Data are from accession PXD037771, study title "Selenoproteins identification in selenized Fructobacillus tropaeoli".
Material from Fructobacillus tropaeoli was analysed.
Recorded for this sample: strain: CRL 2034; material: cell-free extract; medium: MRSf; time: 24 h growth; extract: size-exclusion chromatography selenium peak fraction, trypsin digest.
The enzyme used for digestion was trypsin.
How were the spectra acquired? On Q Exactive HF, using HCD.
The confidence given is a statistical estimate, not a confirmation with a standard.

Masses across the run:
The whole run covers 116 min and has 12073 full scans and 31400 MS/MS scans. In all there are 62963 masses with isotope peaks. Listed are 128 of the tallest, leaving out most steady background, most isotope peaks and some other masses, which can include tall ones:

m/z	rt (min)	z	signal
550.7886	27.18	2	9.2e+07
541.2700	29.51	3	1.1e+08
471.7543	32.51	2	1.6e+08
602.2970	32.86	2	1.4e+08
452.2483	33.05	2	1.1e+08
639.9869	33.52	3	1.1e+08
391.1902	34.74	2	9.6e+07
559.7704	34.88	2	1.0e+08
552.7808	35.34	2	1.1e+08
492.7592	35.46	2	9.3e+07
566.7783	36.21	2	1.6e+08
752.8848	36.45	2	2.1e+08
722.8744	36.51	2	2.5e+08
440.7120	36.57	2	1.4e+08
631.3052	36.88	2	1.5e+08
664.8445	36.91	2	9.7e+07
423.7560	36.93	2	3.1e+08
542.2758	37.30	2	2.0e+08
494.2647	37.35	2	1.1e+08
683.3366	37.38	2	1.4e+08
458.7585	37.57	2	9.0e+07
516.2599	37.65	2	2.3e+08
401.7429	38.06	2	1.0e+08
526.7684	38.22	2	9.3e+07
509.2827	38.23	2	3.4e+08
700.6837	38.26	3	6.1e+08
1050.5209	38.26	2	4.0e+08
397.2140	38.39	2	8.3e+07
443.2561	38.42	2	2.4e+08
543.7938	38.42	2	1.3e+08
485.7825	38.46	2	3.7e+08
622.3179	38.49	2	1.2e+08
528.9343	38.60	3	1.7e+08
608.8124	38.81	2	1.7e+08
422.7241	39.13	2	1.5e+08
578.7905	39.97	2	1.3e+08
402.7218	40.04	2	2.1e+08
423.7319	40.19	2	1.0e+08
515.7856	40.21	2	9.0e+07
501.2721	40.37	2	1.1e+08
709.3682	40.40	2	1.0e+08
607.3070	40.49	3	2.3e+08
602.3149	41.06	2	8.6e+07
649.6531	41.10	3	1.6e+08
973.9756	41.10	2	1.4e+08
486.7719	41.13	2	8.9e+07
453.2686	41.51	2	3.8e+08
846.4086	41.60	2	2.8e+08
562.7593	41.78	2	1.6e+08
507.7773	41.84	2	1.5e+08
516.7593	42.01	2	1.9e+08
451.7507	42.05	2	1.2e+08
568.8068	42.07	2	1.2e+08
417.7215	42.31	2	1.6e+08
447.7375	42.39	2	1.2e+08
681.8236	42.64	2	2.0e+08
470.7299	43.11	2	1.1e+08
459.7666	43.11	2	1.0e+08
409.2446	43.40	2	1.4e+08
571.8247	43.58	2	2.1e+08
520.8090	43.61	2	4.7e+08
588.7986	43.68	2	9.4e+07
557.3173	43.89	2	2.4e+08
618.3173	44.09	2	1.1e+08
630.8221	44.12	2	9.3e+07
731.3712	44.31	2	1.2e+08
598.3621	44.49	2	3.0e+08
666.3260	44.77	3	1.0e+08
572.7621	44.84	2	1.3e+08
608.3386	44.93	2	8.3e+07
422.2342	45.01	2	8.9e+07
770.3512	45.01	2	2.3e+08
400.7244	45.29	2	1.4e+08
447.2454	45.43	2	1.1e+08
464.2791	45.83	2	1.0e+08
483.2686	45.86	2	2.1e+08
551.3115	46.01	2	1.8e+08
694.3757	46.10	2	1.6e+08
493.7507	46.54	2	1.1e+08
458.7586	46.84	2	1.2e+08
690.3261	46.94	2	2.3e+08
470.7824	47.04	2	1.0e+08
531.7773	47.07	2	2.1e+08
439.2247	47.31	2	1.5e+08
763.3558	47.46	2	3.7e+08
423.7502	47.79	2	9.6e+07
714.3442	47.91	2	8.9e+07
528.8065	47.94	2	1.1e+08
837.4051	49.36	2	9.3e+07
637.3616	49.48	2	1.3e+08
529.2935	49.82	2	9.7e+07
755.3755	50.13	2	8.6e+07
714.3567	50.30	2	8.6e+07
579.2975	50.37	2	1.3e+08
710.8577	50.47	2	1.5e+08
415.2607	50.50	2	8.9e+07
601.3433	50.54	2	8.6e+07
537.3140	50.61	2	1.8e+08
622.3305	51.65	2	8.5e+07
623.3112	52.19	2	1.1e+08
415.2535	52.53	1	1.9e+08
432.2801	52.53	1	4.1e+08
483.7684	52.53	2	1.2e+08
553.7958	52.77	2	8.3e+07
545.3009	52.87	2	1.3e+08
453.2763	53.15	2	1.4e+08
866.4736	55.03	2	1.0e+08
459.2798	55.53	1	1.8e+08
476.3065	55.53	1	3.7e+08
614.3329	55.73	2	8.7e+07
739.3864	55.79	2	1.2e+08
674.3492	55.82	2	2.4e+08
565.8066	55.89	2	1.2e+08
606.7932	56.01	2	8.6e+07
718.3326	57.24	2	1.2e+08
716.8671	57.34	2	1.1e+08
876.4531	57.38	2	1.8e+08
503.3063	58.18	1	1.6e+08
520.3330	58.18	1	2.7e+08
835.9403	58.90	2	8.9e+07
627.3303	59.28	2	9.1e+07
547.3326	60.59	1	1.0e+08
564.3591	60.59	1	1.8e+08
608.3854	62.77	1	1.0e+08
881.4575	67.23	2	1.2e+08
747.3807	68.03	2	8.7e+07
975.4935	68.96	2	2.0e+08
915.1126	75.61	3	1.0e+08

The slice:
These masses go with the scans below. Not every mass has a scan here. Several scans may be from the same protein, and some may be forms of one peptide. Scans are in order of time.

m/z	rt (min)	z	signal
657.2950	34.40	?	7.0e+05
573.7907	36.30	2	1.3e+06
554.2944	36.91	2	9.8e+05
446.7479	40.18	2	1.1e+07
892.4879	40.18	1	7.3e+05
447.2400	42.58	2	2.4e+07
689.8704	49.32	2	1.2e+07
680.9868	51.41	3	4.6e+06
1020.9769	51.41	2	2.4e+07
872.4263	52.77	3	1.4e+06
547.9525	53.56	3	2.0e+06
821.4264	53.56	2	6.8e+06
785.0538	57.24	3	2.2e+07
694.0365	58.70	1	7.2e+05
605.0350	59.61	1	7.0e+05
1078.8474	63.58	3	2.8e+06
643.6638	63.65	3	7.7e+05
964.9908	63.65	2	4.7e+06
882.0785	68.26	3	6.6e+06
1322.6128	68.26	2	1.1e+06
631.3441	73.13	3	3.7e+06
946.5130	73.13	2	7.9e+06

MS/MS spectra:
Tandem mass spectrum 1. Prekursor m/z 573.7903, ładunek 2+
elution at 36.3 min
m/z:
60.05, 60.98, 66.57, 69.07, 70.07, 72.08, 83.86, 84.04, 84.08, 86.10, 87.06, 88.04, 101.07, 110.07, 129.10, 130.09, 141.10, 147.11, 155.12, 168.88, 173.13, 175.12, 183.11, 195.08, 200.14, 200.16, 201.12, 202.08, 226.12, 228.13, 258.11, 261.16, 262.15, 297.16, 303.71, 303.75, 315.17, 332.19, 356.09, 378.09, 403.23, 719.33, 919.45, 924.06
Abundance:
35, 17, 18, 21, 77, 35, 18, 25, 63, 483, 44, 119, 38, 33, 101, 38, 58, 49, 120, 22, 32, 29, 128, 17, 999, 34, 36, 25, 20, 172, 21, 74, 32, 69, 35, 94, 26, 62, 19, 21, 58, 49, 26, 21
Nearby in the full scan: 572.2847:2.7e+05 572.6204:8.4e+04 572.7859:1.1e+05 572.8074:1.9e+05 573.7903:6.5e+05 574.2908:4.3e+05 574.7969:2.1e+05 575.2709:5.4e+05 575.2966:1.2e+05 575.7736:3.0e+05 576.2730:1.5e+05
Possible identities:
- NISLSNDAANK: 99%
From: Exopolysaccharide export protein/domain GumC/Wzc1 (GumC) (R53137_KAKDMLNK_00104, A0ABN9YNG7)
Matched peaks:
60.05 imm(S)
84.08 imm(K-NH3)
86.10 imm(L/I)
87.06 a1
88.04 imm(D)
129.10 y1-H2O
130.09 y1-NH3
147.11 y1
173.13 internal IS-CO
183.11 internal IS-H2O
200.14 a2
201.12 internal IS
202.08 internal SN
228.13 b2
258.11 internal DAA
261.16 y2
297.16 b3-H2O
315.17 b3
332.19 y3
403.23 y4
719.33 y7
919.45 y9

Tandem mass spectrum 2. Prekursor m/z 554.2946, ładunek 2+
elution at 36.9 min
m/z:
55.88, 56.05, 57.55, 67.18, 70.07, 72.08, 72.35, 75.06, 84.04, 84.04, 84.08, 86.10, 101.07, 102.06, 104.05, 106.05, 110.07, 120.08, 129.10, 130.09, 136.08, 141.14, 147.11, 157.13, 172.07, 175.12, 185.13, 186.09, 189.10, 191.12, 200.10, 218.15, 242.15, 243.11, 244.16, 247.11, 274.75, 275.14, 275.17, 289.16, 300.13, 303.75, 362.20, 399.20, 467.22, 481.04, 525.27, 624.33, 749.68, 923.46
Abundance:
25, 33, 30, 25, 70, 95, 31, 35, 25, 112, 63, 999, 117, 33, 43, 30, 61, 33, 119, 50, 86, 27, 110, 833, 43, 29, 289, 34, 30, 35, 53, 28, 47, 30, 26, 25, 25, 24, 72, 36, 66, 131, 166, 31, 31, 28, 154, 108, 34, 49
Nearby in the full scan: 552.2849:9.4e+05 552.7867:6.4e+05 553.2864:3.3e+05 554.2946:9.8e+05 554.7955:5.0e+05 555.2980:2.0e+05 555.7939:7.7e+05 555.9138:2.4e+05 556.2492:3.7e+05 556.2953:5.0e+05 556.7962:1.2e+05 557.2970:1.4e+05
Possible identities:
- ALGNQVYSGAK: 99%
From: Exopolysaccharide export protein/domain GumC/Wzc1 (GumC) (R53137_KAKDMLNK_00104, A0ABN9YNG7)
Matched peaks:
72.08 imm(V)
84.04 imm(Q-NH3)
84.08 imm(K-NH3)
86.10 imm(L/I)
101.07 imm(Q)
129.10 y1-H2O
130.09 y1-NH3
136.08 imm(Y)
147.11 y1
157.13 a2
172.07 internal GN
185.13 b2
218.15 y2
242.15 b3
243.11 internal NQ
275.17 y3
300.13 internal GNQ
362.20 y4
399.20 internal GNQV
467.22 b5-NH3
525.27 y5
624.33 y6
923.46 y9

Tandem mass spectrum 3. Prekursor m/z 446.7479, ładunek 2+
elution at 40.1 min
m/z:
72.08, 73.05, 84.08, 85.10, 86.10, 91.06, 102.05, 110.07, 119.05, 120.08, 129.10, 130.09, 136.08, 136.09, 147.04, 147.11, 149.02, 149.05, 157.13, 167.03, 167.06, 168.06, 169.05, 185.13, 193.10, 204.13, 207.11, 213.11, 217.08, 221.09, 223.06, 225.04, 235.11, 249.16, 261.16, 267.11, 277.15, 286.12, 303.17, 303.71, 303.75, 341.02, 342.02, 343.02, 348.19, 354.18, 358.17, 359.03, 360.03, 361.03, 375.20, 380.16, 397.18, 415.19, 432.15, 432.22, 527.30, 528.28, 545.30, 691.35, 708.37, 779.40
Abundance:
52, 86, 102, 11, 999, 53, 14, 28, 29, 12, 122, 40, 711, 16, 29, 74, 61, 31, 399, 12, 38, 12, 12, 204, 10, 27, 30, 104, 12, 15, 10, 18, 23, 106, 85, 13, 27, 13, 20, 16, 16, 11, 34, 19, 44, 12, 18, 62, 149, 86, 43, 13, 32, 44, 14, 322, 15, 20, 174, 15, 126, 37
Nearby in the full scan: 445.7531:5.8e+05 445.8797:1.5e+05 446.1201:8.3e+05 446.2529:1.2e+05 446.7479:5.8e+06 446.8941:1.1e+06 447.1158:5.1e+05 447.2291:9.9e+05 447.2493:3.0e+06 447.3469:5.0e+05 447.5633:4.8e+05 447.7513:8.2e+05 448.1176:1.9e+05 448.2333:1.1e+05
Possible identities:
- LAYLGNGGK: 99%
From: Exopolysaccharide export protein/domain GumC/Wzc1 (GumC) (R53137_KAKDMLNK_00104, A0ABN9YNG7)
Matched peaks:
84.08 imm(K-NH3)
86.10 imm(L/I)
129.10 y1-H2O
130.09 y1-NH3
136.08 imm(Y)
147.11 y1
157.13 a2
185.13 b2
204.13 y2
207.11 internal AY-CO
235.11 internal AY
249.16 internal YL-CO
261.16 y3
277.15 internal YL
286.12 internal GNGG
348.19 b3
358.17 y4-NH3
375.20 y4
415.19 y5-NH3
432.22 y5
528.28 y6-NH3
545.30 y6
708.37 y7
779.40 y8

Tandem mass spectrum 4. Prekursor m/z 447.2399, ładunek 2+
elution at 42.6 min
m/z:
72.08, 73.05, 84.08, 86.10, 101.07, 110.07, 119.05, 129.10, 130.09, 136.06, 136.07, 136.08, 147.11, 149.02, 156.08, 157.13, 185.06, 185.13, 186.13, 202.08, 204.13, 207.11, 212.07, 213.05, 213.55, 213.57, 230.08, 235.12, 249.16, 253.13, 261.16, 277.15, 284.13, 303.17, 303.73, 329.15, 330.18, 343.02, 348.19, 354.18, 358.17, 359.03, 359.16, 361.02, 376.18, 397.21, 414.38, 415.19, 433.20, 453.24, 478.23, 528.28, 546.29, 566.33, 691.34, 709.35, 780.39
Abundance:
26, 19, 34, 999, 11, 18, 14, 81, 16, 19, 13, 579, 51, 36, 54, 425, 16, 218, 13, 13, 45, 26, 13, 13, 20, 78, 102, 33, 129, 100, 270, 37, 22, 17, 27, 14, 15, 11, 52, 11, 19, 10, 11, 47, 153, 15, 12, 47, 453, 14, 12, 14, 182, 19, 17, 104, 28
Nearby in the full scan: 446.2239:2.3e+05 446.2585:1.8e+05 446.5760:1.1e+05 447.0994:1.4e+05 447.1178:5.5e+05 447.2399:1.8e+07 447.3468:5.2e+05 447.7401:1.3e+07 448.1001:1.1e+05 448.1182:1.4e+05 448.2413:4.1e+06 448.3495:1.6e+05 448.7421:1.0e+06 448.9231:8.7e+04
Compared with scan 3, the neutral mass is about 0.98 Da heavier. The peaks in common include that scan's b2, b3, y1, y2 and y3. Moved by the same mass: that scan's y4 to 376.18, y5 to 433.20, y6 to 546.29, y7 to 709.35, y8 to 780.39.
Possible identities:
- LAYLGN[+0.9840]GGK: 99%
From: Exopolysaccharide export protein/domain GumC/Wzc1 (GumC) (R53137_KAKDMLNK_00104, A0ABN9YNG7)
Matched peaks:
84.08 imm(K-NH3)
86.10 imm(L/I)
129.10 y1-H2O
130.09 y1-NH3
136.08 imm(Y)
147.11 y1
157.13 a2
185.13 b2
204.13 y2
230.08 internal GN[+0.9840]G
249.16 internal YL-CO
261.16 y3
277.15 internal YL
330.18 b3-H2O
348.19 b3
358.17 y4-H2O
359.16 y4-NH3
376.18 y4
433.20 y5
546.29 y6
709.35 y7
780.39 y8

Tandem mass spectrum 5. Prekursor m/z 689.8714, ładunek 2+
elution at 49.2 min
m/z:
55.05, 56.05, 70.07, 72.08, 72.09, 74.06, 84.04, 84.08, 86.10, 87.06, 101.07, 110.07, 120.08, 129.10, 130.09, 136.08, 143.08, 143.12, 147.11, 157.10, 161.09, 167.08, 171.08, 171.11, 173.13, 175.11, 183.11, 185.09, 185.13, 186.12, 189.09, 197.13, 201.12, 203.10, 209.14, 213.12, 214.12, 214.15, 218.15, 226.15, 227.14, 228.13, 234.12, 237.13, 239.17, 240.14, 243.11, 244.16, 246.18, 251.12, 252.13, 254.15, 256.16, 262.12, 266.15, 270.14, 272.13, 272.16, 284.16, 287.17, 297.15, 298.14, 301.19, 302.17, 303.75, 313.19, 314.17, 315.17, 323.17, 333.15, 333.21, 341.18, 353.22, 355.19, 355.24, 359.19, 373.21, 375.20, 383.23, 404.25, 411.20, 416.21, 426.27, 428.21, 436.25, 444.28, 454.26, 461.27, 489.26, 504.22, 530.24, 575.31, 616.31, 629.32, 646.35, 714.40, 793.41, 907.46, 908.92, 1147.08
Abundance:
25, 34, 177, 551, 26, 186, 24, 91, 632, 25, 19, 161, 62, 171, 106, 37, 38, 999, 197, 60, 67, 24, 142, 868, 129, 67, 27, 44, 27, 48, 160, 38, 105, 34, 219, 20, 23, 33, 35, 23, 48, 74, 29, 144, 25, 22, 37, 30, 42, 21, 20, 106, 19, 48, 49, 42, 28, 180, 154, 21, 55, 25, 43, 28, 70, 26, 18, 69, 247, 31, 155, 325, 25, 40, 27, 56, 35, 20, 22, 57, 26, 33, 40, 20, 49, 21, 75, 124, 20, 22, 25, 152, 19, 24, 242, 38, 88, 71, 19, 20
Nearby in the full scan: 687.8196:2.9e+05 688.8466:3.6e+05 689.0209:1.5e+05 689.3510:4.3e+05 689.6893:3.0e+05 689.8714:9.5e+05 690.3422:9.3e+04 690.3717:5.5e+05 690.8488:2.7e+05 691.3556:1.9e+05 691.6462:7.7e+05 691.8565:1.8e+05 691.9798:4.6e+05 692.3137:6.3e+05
Possible identities:
- AVTSINFANGASVK: 99%
From: Exopolysaccharide export protein/domain GumC/Wzc1 (GumC) (R53137_KAKDMLNK_00104, A0ABN9YNG7)
Matched peaks:
72.08 imm(V)
74.06 imm(T)
84.08 imm(K-NH3)
86.10 imm(L/I)
87.06 imm(N)
120.08 imm(F)
129.10 y1-H2O
130.09 y1-NH3
143.12 a2
147.11 y1
161.09 internal TS-CO
171.08 internal TS-H2O
171.11 b2
173.13 internal VT-CO
183.11 internal VT-H2O
189.09 internal TS
201.12 internal VT
228.13 internal IN
234.12 internal NF-CO
243.11 internal ANG
244.16 a3
246.18 y2
254.15 b3-H2O
262.12 internal NF
272.16 b3
315.17 y7-NH3++
333.15 internal NFA
333.21 y3
341.18 b4-H2O
359.19 b4
375.20 internal INF
404.25 y4
416.21 internal TSIN
454.26 b5-H2O
461.27 y5
575.31 y6
629.32 y7-NH3
646.35 y7
793.41 y8
907.46 y9

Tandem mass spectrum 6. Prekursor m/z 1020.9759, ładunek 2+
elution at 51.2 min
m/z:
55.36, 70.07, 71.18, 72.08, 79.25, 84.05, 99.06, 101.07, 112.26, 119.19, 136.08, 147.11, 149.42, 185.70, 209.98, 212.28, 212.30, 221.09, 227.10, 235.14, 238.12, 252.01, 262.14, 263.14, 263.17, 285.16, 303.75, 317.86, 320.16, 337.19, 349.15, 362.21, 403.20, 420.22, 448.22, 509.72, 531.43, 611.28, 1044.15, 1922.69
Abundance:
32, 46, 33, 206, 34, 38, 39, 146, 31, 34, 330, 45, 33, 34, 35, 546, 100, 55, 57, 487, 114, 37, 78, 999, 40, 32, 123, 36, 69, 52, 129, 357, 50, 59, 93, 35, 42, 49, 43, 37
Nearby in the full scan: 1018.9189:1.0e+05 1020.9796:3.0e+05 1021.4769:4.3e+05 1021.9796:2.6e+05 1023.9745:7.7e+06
Possible identities:
- VYVYGQPETTSYEYVDK: 90%
From: Exopolysaccharide export protein/domain GumC/Wzc1 (GumC) (R53137_KAKDMLNK_00104, A0ABN9YNG7)
Matched peaks:
70.07 imm(P)
72.08 imm(V)
84.05 imm(E-H2O)
101.07 imm(Q)
136.08 imm(Y)
147.11 y1
221.09 internal YG
227.10 internal PE
235.14 a2
262.14 y2
263.14 b2
320.16 internal VYG
349.15 internal YGQ
362.21 b3
448.22 internal VYGQ

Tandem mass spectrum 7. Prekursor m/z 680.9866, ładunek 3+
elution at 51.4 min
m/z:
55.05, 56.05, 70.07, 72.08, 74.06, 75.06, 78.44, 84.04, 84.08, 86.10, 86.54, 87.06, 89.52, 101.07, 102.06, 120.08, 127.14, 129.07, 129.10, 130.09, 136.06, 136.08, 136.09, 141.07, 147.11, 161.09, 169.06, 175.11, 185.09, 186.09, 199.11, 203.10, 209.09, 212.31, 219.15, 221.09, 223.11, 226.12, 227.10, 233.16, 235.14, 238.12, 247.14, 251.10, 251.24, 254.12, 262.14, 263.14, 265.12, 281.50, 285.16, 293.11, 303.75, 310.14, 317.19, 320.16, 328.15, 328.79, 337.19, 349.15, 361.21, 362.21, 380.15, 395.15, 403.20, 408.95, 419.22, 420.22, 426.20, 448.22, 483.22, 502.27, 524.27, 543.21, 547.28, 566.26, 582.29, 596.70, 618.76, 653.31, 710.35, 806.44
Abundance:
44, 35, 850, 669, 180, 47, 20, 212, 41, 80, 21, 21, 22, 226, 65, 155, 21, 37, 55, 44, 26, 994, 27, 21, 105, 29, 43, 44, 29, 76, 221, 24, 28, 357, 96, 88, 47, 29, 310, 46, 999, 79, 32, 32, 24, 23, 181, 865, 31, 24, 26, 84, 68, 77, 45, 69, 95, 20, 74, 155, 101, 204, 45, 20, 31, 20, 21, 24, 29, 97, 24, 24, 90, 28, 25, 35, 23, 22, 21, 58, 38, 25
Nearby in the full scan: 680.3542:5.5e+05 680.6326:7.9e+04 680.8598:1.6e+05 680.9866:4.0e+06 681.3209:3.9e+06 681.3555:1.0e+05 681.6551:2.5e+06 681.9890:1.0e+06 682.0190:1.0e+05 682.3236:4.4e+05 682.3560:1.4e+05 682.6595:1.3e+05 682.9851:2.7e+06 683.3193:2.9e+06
Same neutral mass as scan 6, in a different charge state and at about the same time. The peaks in common include scan 6's b2, b3, y1 and y2.
Possible identities:
- VYVYGQPETTSYEYVDK: 99%
From: Exopolysaccharide export protein/domain GumC/Wzc1 (GumC) (R53137_KAKDMLNK_00104, A0ABN9YNG7)
Matched peaks:
70.07 imm(P)
72.08 imm(V)
74.06 y1++
84.04 imm(E-H2O)
84.08 imm(K-NH3)
101.07 imm(Q)
102.06 imm(E)
129.10 y1-H2O
130.09 y1-NH3
136.08 imm(Y)
147.11 y1
175.11 internal TT-CO
185.09 internal TT-H2O
186.09 internal GQ
199.11 internal PE-CO
203.10 internal TT
209.09 internal PE-H2O
221.09 internal YG
223.11 internal SY-CO
226.12 internal QP
227.10 internal PE
235.14 a2
251.10 internal SY
262.14 y2
263.14 b2
265.12 internal YE-CO
293.11 internal YE
310.14 internal PET-H2O
320.16 internal VYG
328.15 internal PET
349.15 internal YGQ
361.21 y3
362.21 b3
380.15 internal SYE
426.20 internal YVY
448.22 internal VYGQ
483.22 internal YVYG
524.27 y4
543.21 internal SYEY
582.29 b5
653.31 y5
710.35 b6

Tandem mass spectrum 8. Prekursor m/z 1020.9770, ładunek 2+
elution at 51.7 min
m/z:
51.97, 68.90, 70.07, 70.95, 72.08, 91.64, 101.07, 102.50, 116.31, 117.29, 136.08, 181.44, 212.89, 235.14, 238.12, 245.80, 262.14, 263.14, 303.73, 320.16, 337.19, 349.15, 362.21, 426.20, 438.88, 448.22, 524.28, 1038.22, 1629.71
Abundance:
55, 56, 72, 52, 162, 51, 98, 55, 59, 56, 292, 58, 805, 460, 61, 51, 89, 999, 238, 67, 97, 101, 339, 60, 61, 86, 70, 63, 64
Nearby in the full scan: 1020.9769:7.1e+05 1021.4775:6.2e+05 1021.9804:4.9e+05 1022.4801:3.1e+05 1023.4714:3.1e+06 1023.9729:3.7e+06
Same neutral mass as scan 7, at another charge and at about the same time. The peaks in common include that scan's b2, b3, y2 and y4.
Possible identities:
- VYVYGQPETTSYEYVDK: 90%
From: Exopolysaccharide export protein/domain GumC/Wzc1 (GumC) (R53137_KAKDMLNK_00104, A0ABN9YNG7)
Matched peaks:
70.07 imm(P)
72.08 imm(V)
101.07 imm(Q)
136.08 imm(Y)
235.14 a2
262.14 y2
263.14 b2
320.16 internal VYG
349.15 internal YGQ
362.21 b3
426.20 internal YVY
448.22 internal VYGQ
524.28 y4

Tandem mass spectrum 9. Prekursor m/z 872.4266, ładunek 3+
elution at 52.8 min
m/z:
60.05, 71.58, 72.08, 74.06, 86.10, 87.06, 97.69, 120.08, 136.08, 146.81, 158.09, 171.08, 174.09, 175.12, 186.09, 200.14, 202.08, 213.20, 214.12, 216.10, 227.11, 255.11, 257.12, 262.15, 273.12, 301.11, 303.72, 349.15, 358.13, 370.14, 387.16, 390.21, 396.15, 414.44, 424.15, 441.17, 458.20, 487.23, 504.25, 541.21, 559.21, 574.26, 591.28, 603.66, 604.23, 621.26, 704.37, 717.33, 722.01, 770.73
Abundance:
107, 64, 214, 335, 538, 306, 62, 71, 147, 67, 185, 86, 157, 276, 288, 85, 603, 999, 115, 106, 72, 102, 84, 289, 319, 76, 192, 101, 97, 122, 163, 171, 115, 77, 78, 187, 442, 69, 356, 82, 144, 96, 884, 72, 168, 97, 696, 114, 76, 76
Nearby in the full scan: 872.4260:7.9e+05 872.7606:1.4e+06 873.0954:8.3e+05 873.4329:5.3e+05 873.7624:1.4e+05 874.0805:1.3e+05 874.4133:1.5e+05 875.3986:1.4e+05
Possible identities:
- NSANAYLVNSDGSTTSTNILSNQSR as its M+1 isotope: 80%
- something unlisted: 20%
From: Exopolysaccharide export protein/domain GumC/Wzc1 (GumC) (R53137_KAKDMLNK_00104, A0ABN9YNG7), if the peptide is right
Matched peaks:
60.05 imm(S)
72.08 imm(V)
74.06 imm(T)
86.10 imm(L/I)
87.06 a1
136.08 imm(Y)
158.09 y1-NH3
174.09 a2
175.12 y1
186.09 internal AN
202.08 b2
214.12 internal VN
216.10 internal TN
255.11 b3-H2O
257.12 internal ANA
262.15 y2
273.12 b3
349.15 internal NAY
370.14 b4-NH3
387.16 b4
390.21 y3
441.17 b5-NH3
458.20 b5
504.25 y4
574.26 y5-NH3
591.28 y5
604.23 b6-NH3
621.26 b6
704.37 y6

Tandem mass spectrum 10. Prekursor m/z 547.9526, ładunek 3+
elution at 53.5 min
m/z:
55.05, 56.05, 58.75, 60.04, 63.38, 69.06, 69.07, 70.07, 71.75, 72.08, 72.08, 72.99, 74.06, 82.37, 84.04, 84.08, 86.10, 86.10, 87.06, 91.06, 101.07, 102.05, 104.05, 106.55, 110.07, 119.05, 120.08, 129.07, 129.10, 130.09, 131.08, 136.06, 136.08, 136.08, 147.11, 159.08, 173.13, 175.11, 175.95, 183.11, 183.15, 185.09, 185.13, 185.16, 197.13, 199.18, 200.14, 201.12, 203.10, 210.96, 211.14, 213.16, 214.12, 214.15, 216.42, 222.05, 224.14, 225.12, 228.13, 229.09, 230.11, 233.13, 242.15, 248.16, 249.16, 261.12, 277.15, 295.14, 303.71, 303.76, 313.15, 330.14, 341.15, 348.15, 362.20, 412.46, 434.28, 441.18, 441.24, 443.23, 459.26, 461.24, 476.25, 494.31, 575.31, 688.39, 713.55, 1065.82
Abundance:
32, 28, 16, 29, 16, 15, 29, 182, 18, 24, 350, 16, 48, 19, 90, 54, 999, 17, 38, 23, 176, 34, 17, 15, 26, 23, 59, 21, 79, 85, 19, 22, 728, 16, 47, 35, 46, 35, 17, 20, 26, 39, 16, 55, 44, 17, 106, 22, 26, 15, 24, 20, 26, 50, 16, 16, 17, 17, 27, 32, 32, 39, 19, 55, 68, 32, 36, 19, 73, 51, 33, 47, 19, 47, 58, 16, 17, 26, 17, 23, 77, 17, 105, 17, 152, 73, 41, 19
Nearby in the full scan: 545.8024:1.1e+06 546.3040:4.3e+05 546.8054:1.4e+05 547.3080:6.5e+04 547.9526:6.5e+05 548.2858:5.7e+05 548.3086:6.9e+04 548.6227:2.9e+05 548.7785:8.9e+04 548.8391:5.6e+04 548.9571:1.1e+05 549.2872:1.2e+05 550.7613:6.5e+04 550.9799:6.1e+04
Possible identities:
- TTQPYSIYLVNNTK: 99%
From: Exopolysaccharide export protein/domain GumC/Wzc1 (GumC) (R53137_KAKDMLNK_00104, A0ABN9YNG7)
Matched peaks:
60.04 imm(S)
70.07 imm(P)
72.08 imm(V)
74.06 y1++
84.04 imm(Q-NH3)
84.08 imm(K-NH3)
86.10 imm(L/I)
87.06 imm(N)
101.07 imm(Q)
129.10 y1-H2O
130.09 y1-NH3
136.08 imm(Y)
147.11 y1
173.13 internal SI-CO
175.11 a2
183.11 internal SI-H2O
185.09 b2-H2O
185.16 internal LV-CO
201.12 internal SI
203.10 b2
213.16 internal LV
214.12 internal VN
229.09 internal NN
230.11 y4-NH3++
233.13 internal PY-CO
248.16 y2
249.16 internal IY-CO
261.12 internal PY
277.15 internal IY
313.15 b3-H2O
330.14 internal NNT
348.15 internal PYS
362.20 y3
441.24 internal LVNN
461.24 internal PYSI
476.25 y4
575.31 y5
688.39 y6

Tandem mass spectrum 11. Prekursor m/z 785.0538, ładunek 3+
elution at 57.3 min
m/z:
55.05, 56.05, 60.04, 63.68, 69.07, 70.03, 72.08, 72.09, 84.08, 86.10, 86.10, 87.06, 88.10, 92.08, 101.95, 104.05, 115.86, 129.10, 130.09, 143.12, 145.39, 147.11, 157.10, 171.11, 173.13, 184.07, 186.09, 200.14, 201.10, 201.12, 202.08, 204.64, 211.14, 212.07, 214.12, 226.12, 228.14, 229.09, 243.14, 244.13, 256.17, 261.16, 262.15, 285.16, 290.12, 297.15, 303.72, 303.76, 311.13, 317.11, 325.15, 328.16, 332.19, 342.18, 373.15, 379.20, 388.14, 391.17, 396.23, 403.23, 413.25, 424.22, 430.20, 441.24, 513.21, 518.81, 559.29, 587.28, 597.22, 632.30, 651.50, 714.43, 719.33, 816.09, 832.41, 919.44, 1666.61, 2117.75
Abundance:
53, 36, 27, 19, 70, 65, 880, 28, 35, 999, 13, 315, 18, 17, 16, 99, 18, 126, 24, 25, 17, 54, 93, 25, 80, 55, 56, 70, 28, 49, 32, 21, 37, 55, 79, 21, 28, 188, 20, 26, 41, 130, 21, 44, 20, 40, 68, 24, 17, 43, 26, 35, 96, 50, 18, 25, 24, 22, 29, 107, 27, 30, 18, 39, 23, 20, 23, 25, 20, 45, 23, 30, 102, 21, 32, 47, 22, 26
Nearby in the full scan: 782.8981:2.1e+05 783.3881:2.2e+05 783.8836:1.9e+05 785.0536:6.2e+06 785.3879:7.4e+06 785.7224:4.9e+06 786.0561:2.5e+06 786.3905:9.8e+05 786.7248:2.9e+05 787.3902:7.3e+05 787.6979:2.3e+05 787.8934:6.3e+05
Against scan 1, this peptide measures about 1206.57 Da heavier. The peaks in common include scan 1's y1, y2, y3, y4, y7 and y9.
Possible identities:
- VGVGQYTSMAVNNISLSNDAANK: 99%
From: Exopolysaccharide export protein/domain GumC/Wzc1 (GumC) (R53137_KAKDMLNK_00104, A0ABN9YNG7)
Matched peaks:
60.04 imm(S)
72.08 imm(V)
84.08 imm(K-NH3)
86.10 imm(L/I)
87.06 imm(N)
104.05 imm(M)
129.10 a2
130.09 y1-NH3
143.12 internal AV-CO
147.11 y1
157.10 b2
171.11 internal AV
173.13 internal IS-CO
184.07 internal SN-H2O
186.09 internal GQ
200.14 internal NI-CO
201.10 internal NN-CO
201.12 internal IS
202.08 internal SN
214.12 internal VN
228.14 internal NI
229.09 internal NN
243.14 y2-H2O
244.13 y2-NH3
256.17 b3
261.16 y2
285.16 internal VGQ
290.12 internal SMA
317.11 internal SND
328.16 internal VNN
332.19 y3
342.18 internal NNI
391.17 internal TSMA
403.23 y4
413.25 a5
424.22 b5-NH3
441.24 b5
587.28 b6-NH3
632.30 y6
719.33 y7
832.41 y8
919.44 y9

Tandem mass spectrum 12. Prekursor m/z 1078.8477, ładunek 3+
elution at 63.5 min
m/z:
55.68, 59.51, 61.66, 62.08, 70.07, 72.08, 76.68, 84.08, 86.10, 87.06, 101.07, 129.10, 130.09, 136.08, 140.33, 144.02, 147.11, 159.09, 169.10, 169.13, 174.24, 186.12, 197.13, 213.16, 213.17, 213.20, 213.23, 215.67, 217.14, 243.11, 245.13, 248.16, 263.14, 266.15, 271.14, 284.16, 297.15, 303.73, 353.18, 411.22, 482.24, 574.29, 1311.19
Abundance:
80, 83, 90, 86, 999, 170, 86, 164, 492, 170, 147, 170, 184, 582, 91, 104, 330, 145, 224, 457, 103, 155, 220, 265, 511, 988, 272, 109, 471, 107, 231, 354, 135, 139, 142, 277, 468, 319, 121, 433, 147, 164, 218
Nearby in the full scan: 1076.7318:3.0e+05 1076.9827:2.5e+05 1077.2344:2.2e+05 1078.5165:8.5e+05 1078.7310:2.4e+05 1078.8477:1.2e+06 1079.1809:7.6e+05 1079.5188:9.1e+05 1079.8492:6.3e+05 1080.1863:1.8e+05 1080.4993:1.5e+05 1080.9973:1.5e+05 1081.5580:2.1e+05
Possible identities:
- IMPAQNAGTAAPVSSNYGNVIDWTNSYYTK as its M+1 isotope: 55%
- something unlisted: 45%
From: Exopolysaccharide export protein/domain GumC/Wzc1 (GumC) (R53137_KAKDMLNK_00104, A0ABN9YNG7), if the peptide is right
Matched peaks:
70.07 imm(P)
72.08 imm(V)
84.08 imm(K-NH3)
86.10 imm(L/I)
87.06 imm(N)
101.07 imm(Q)
129.10 y1-H2O
130.09 y1-NH3
136.08 imm(Y)
147.11 y1
159.09 imm(W)
169.10 internal PA
169.13 internal PV-CO
197.13 internal PV
217.14 a2
243.11 internal QN
245.13 b2
248.16 y2
266.15 internal PVS-H2O
271.14 internal GNV
284.16 internal PVS
297.15 internal PAQ
411.22 y3
482.24 internal PAQNA
574.29 y4

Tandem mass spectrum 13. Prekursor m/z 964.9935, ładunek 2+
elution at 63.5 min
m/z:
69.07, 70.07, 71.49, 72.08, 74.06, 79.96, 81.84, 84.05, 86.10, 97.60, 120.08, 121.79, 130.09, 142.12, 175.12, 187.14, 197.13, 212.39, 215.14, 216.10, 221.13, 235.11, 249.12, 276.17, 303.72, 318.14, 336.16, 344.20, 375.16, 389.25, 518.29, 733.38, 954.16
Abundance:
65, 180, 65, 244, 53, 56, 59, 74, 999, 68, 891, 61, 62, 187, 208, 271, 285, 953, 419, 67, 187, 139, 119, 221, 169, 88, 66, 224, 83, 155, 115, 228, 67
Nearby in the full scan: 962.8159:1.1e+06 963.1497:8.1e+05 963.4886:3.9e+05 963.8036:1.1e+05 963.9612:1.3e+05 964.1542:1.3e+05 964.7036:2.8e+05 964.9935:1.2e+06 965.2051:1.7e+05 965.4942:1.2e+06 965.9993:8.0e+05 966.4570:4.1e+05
Possible identities:
- ITFSGTNTFNITNELTR: 90%
From: Exopolysaccharide export protein/domain GumC/Wzc1 (GumC) (R53137_KAKDMLNK_00104, A0ABN9YNG7)
Matched peaks:
74.06 imm(T)
84.05 imm(E-H2O)
86.10 imm(L/I)
120.08 imm(F)
175.12 y1
187.14 a2
197.13 b2-H2O
215.14 b2
216.10 internal TN
221.13 internal TF-CO
235.11 internal FS
249.12 internal TF
276.17 y2
318.14 internal TFS-H2O
336.16 internal TFS
344.20 b3-H2O
389.25 y3
518.29 y4
733.38 y6

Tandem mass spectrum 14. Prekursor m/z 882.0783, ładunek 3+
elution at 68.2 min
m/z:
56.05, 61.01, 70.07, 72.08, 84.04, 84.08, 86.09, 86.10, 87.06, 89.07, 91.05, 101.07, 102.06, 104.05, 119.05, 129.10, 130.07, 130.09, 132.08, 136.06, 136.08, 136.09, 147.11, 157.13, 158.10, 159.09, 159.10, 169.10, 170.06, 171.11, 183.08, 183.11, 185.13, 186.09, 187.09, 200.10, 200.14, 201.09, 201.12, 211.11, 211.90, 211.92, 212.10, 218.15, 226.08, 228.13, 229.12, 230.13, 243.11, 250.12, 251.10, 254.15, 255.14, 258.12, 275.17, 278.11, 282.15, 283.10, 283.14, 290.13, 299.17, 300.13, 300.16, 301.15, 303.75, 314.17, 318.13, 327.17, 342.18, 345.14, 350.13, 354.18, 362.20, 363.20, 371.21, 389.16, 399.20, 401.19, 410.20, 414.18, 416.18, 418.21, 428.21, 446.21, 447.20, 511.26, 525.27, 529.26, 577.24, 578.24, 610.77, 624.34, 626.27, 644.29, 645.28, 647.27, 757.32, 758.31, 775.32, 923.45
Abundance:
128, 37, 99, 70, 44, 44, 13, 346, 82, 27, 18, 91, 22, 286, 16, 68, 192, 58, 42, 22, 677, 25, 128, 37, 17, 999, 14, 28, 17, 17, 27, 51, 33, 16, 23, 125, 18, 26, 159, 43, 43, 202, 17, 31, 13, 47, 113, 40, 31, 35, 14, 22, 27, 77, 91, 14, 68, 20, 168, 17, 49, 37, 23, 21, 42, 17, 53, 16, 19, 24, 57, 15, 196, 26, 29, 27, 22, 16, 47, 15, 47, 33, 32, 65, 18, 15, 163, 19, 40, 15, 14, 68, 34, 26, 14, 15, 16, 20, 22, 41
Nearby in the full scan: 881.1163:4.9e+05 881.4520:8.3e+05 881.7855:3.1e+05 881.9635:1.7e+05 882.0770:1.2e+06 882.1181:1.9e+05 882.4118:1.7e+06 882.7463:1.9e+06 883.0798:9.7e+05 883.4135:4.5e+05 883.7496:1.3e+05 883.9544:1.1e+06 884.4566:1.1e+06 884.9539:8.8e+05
Against scan 2, this peptide measures about 1536.64 Da heavier. Shared peaks include scan 2's y1, y2, y3, y4, y5 and y6.
Possible identities:
- EVAQTDMPANYMWALGNQVYSGAK: 99%
From: Exopolysaccharide export protein/domain GumC/Wzc1 (GumC) (R53137_KAKDMLNK_00104, A0ABN9YNG7)
Matched peaks:
70.07 imm(P)
72.08 imm(V)
84.04 imm(E-H2O)
84.08 imm(K-NH3)
86.10 imm(L/I)
87.06 imm(N)
101.07 imm(Q)
102.06 a1
104.05 imm(M)
129.10 y1-H2O
130.09 y1-NH3
136.08 imm(Y)
147.11 y1
157.13 internal AL-CO
159.09 imm(W)
169.10 internal PA
171.11 internal VA
185.13 internal AL
186.09 internal AN
200.10 internal AQ
201.12 a2
211.11 b2-H2O
218.15 y2
228.13 internal QV
229.12 b2
230.13 internal WA-CO
243.11 internal NQ
250.12 internal NY-CO
251.10 internal YS
258.12 internal WA
275.17 y3
278.11 internal NY
282.15 b3-H2O
283.14 internal PAN
290.13 internal MW-CO
299.17 internal VAQ
300.13 internal GNQ
301.15 internal AQT
318.13 internal MW
342.18 internal NQV
345.14 internal QTD
362.20 y4
371.21 internal WAL
389.16 internal MWA
399.20 internal GNQV
410.20 b4-H2O
414.18 internal MPAN
416.18 internal AQTD
428.21 b4
446.21 internal PANY
511.26 b5-H2O
525.27 y5
529.26 b5
577.24 internal PANYM
624.34 y6
626.27 b6-H2O
644.29 b6
757.32 b7-H2O
775.32 b7

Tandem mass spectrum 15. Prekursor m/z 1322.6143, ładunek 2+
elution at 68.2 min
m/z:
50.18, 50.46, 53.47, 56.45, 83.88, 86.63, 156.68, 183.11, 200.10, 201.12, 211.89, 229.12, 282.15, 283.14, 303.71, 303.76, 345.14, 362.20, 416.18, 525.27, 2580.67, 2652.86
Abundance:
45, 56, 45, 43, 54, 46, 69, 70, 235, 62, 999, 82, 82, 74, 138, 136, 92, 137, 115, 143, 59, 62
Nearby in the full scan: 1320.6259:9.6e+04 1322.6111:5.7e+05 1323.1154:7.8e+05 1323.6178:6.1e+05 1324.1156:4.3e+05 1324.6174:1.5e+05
Same neutral mass as scan 14, in a different charge state and at about the same time. Recurring here: scan 14's b2, y4 and y5.
Possible identities:
- EVAQTDMPANYMWALGNQVYSGAK: 60%
- something unlisted: 40%
From: Exopolysaccharide export protein/domain GumC/Wzc1 (GumC) (R53137_KAKDMLNK_00104, A0ABN9YNG7), if the peptide is right
Matched peaks:
201.12 a2
229.12 b2
282.15 b3-H2O
362.20 y4
525.27 y5

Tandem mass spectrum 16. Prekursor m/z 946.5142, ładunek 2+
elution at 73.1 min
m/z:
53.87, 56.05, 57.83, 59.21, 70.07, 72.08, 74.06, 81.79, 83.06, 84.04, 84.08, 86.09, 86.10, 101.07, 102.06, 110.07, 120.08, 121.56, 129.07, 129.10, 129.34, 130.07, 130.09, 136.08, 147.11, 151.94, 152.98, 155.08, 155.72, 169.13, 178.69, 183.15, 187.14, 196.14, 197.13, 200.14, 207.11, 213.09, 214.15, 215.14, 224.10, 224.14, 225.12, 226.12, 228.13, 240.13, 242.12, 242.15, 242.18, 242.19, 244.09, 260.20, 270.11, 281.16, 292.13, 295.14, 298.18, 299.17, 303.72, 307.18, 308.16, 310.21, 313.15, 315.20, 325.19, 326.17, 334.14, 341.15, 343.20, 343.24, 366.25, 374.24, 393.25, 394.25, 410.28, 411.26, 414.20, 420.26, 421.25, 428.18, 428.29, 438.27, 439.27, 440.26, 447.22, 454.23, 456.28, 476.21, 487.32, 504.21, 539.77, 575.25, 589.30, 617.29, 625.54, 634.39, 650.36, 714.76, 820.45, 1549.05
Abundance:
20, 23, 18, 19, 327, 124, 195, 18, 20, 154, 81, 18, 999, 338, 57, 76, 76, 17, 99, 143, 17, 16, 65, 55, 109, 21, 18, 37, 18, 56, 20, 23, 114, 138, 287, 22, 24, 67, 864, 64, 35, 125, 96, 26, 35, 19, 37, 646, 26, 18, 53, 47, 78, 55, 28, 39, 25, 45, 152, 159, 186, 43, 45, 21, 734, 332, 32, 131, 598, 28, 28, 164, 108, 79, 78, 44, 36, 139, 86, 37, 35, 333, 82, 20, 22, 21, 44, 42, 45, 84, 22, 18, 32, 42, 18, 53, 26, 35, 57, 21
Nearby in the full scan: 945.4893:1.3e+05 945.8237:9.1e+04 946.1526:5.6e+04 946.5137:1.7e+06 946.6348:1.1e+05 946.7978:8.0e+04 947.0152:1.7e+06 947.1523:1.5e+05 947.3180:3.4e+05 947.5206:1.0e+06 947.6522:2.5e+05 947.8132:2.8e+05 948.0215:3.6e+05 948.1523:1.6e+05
Possible identities:
- QITLPDGAYIGQ[+0.9840]FINLK: 90%
From: Exopolysaccharide export protein/domain GumC/Wzc1 (GumC) (R53137_KAKDMLNK_00104, A0ABN9YNG7)
Matched peaks:
70.07 imm(P)
74.06 imm(T)
84.04 imm(Q-NH3)
84.08 imm(K-NH3)
86.10 imm(L/I)
101.07 a1
120.08 imm(F)
129.07 internal GA
129.10 y1-H2O
130.09 y1-NH3
136.08 imm(Y)
147.11 y1
187.14 internal IT-CO
197.13 internal IT-H2O
200.14 internal IN-CO
213.09 internal PD
214.15 a2
215.14 internal IT
224.14 b2-H2O
225.12 b2-NH3
228.13 internal IN
242.15 b2
244.09 internal DGA
260.20 y2
270.11 internal PDG
292.13 internal GAY
315.20 a3
325.19 b3-H2O
326.17 b3-NH3
334.14 internal GQ[+0.9840]F
341.15 internal PDGA
343.20 b3
374.24 y3
428.29 a4
438.27 b4-H2O
447.22 internal IGQ[+0.9840]F
456.28 b4
487.32 y4
504.21 internal PDGAY
617.29 internal PDGAYI
634.39 y5
820.45 y7

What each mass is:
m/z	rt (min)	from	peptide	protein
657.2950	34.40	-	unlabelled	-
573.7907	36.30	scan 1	NISLSNDAANK	Exopolysaccharide export protein/domain GumC/Wzc1 (GumC) (A0ABN9YNG7)
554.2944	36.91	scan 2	ALGNQVYSGAK	Exopolysaccharide export protein/domain GumC/Wzc1 (GumC) (A0ABN9YNG7)
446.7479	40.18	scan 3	LAYLGNGGK	Exopolysaccharide export protein/domain GumC/Wzc1 (GumC) (A0ABN9YNG7)
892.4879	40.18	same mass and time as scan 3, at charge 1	LAYLGNGGK	Exopolysaccharide export protein/domain GumC/Wzc1 (GumC) (A0ABN9YNG7)
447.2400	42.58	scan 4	LAYLGN[+0.9840]GGK	Exopolysaccharide export protein/domain GumC/Wzc1 (GumC) (A0ABN9YNG7)
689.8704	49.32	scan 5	AVTSINFANGASVK	Exopolysaccharide export protein/domain GumC/Wzc1 (GumC) (A0ABN9YNG7)
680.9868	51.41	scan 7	VYVYGQPETTSYEYVDK	Exopolysaccharide export protein/domain GumC/Wzc1 (GumC) (A0ABN9YNG7)
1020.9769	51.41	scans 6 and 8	VYVYGQPETTSYEYVDK	Exopolysaccharide export protein/domain GumC/Wzc1 (GumC) (A0ABN9YNG7)
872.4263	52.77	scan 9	NSANAYLVNSDGSTTSTNILSNQSR as its M+1 isotope (uncertain)	Exopolysaccharide export protein/domain GumC/Wzc1 (GumC) (A0ABN9YNG7), if the peptide is right
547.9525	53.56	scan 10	TTQPYSIYLVNNTK	Exopolysaccharide export protein/domain GumC/Wzc1 (GumC) (A0ABN9YNG7)
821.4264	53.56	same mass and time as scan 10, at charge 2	TTQPYSIYLVNNTK	Exopolysaccharide export protein/domain GumC/Wzc1 (GumC) (A0ABN9YNG7)
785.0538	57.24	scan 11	VGVGQYTSMAVNNISLSNDAANK	Exopolysaccharide export protein/domain GumC/Wzc1 (GumC) (A0ABN9YNG7)
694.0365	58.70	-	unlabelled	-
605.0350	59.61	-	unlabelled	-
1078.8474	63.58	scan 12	IMPAQNAGTAAPVSSNYGNVIDWTNSYYTK as its M+1 isotope (uncertain)	Exopolysaccharide export protein/domain GumC/Wzc1 (GumC) (A0ABN9YNG7), if the peptide is right
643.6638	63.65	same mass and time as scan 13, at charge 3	ITFSGTNTFNITNELTR	Exopolysaccharide export protein/domain GumC/Wzc1 (GumC) (A0ABN9YNG7)
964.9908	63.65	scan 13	ITFSGTNTFNITNELTR	Exopolysaccharide export protein/domain GumC/Wzc1 (GumC) (A0ABN9YNG7)
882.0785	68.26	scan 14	EVAQTDMPANYMWALGNQVYSGAK	Exopolysaccharide export protein/domain GumC/Wzc1 (GumC) (A0ABN9YNG7)
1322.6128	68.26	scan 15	EVAQTDMPANYMWALGNQVYSGAK (uncertain)	Exopolysaccharide export protein/domain GumC/Wzc1 (GumC) (A0ABN9YNG7), if the peptide is right
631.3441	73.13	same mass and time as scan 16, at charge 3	QITLPDGAYIGQ[+0.9840]FINLK	Exopolysaccharide export protein/domain GumC/Wzc1 (GumC) (A0ABN9YNG7)
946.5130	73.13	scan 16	QITLPDGAYIGQ[+0.9840]FINLK	Exopolysaccharide export protein/domain GumC/Wzc1 (GumC) (A0ABN9YNG7)

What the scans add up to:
- Scans 1, 2, 3, 4, 5, 6, 7, 8, 10, 11, 13, 14 and 16: 10 peptides of Exopolysaccharide export protein/domain GumC/Wzc1 (GumC) (R53137_KAKDMLNK_00104, A0ABN9YNG7). These scans cover residues 19-41, 46-85, 189-202, 355-371, 374-397 and 436-452 of its 5165 residues. Scans 9, 12 and 15 may belong here too.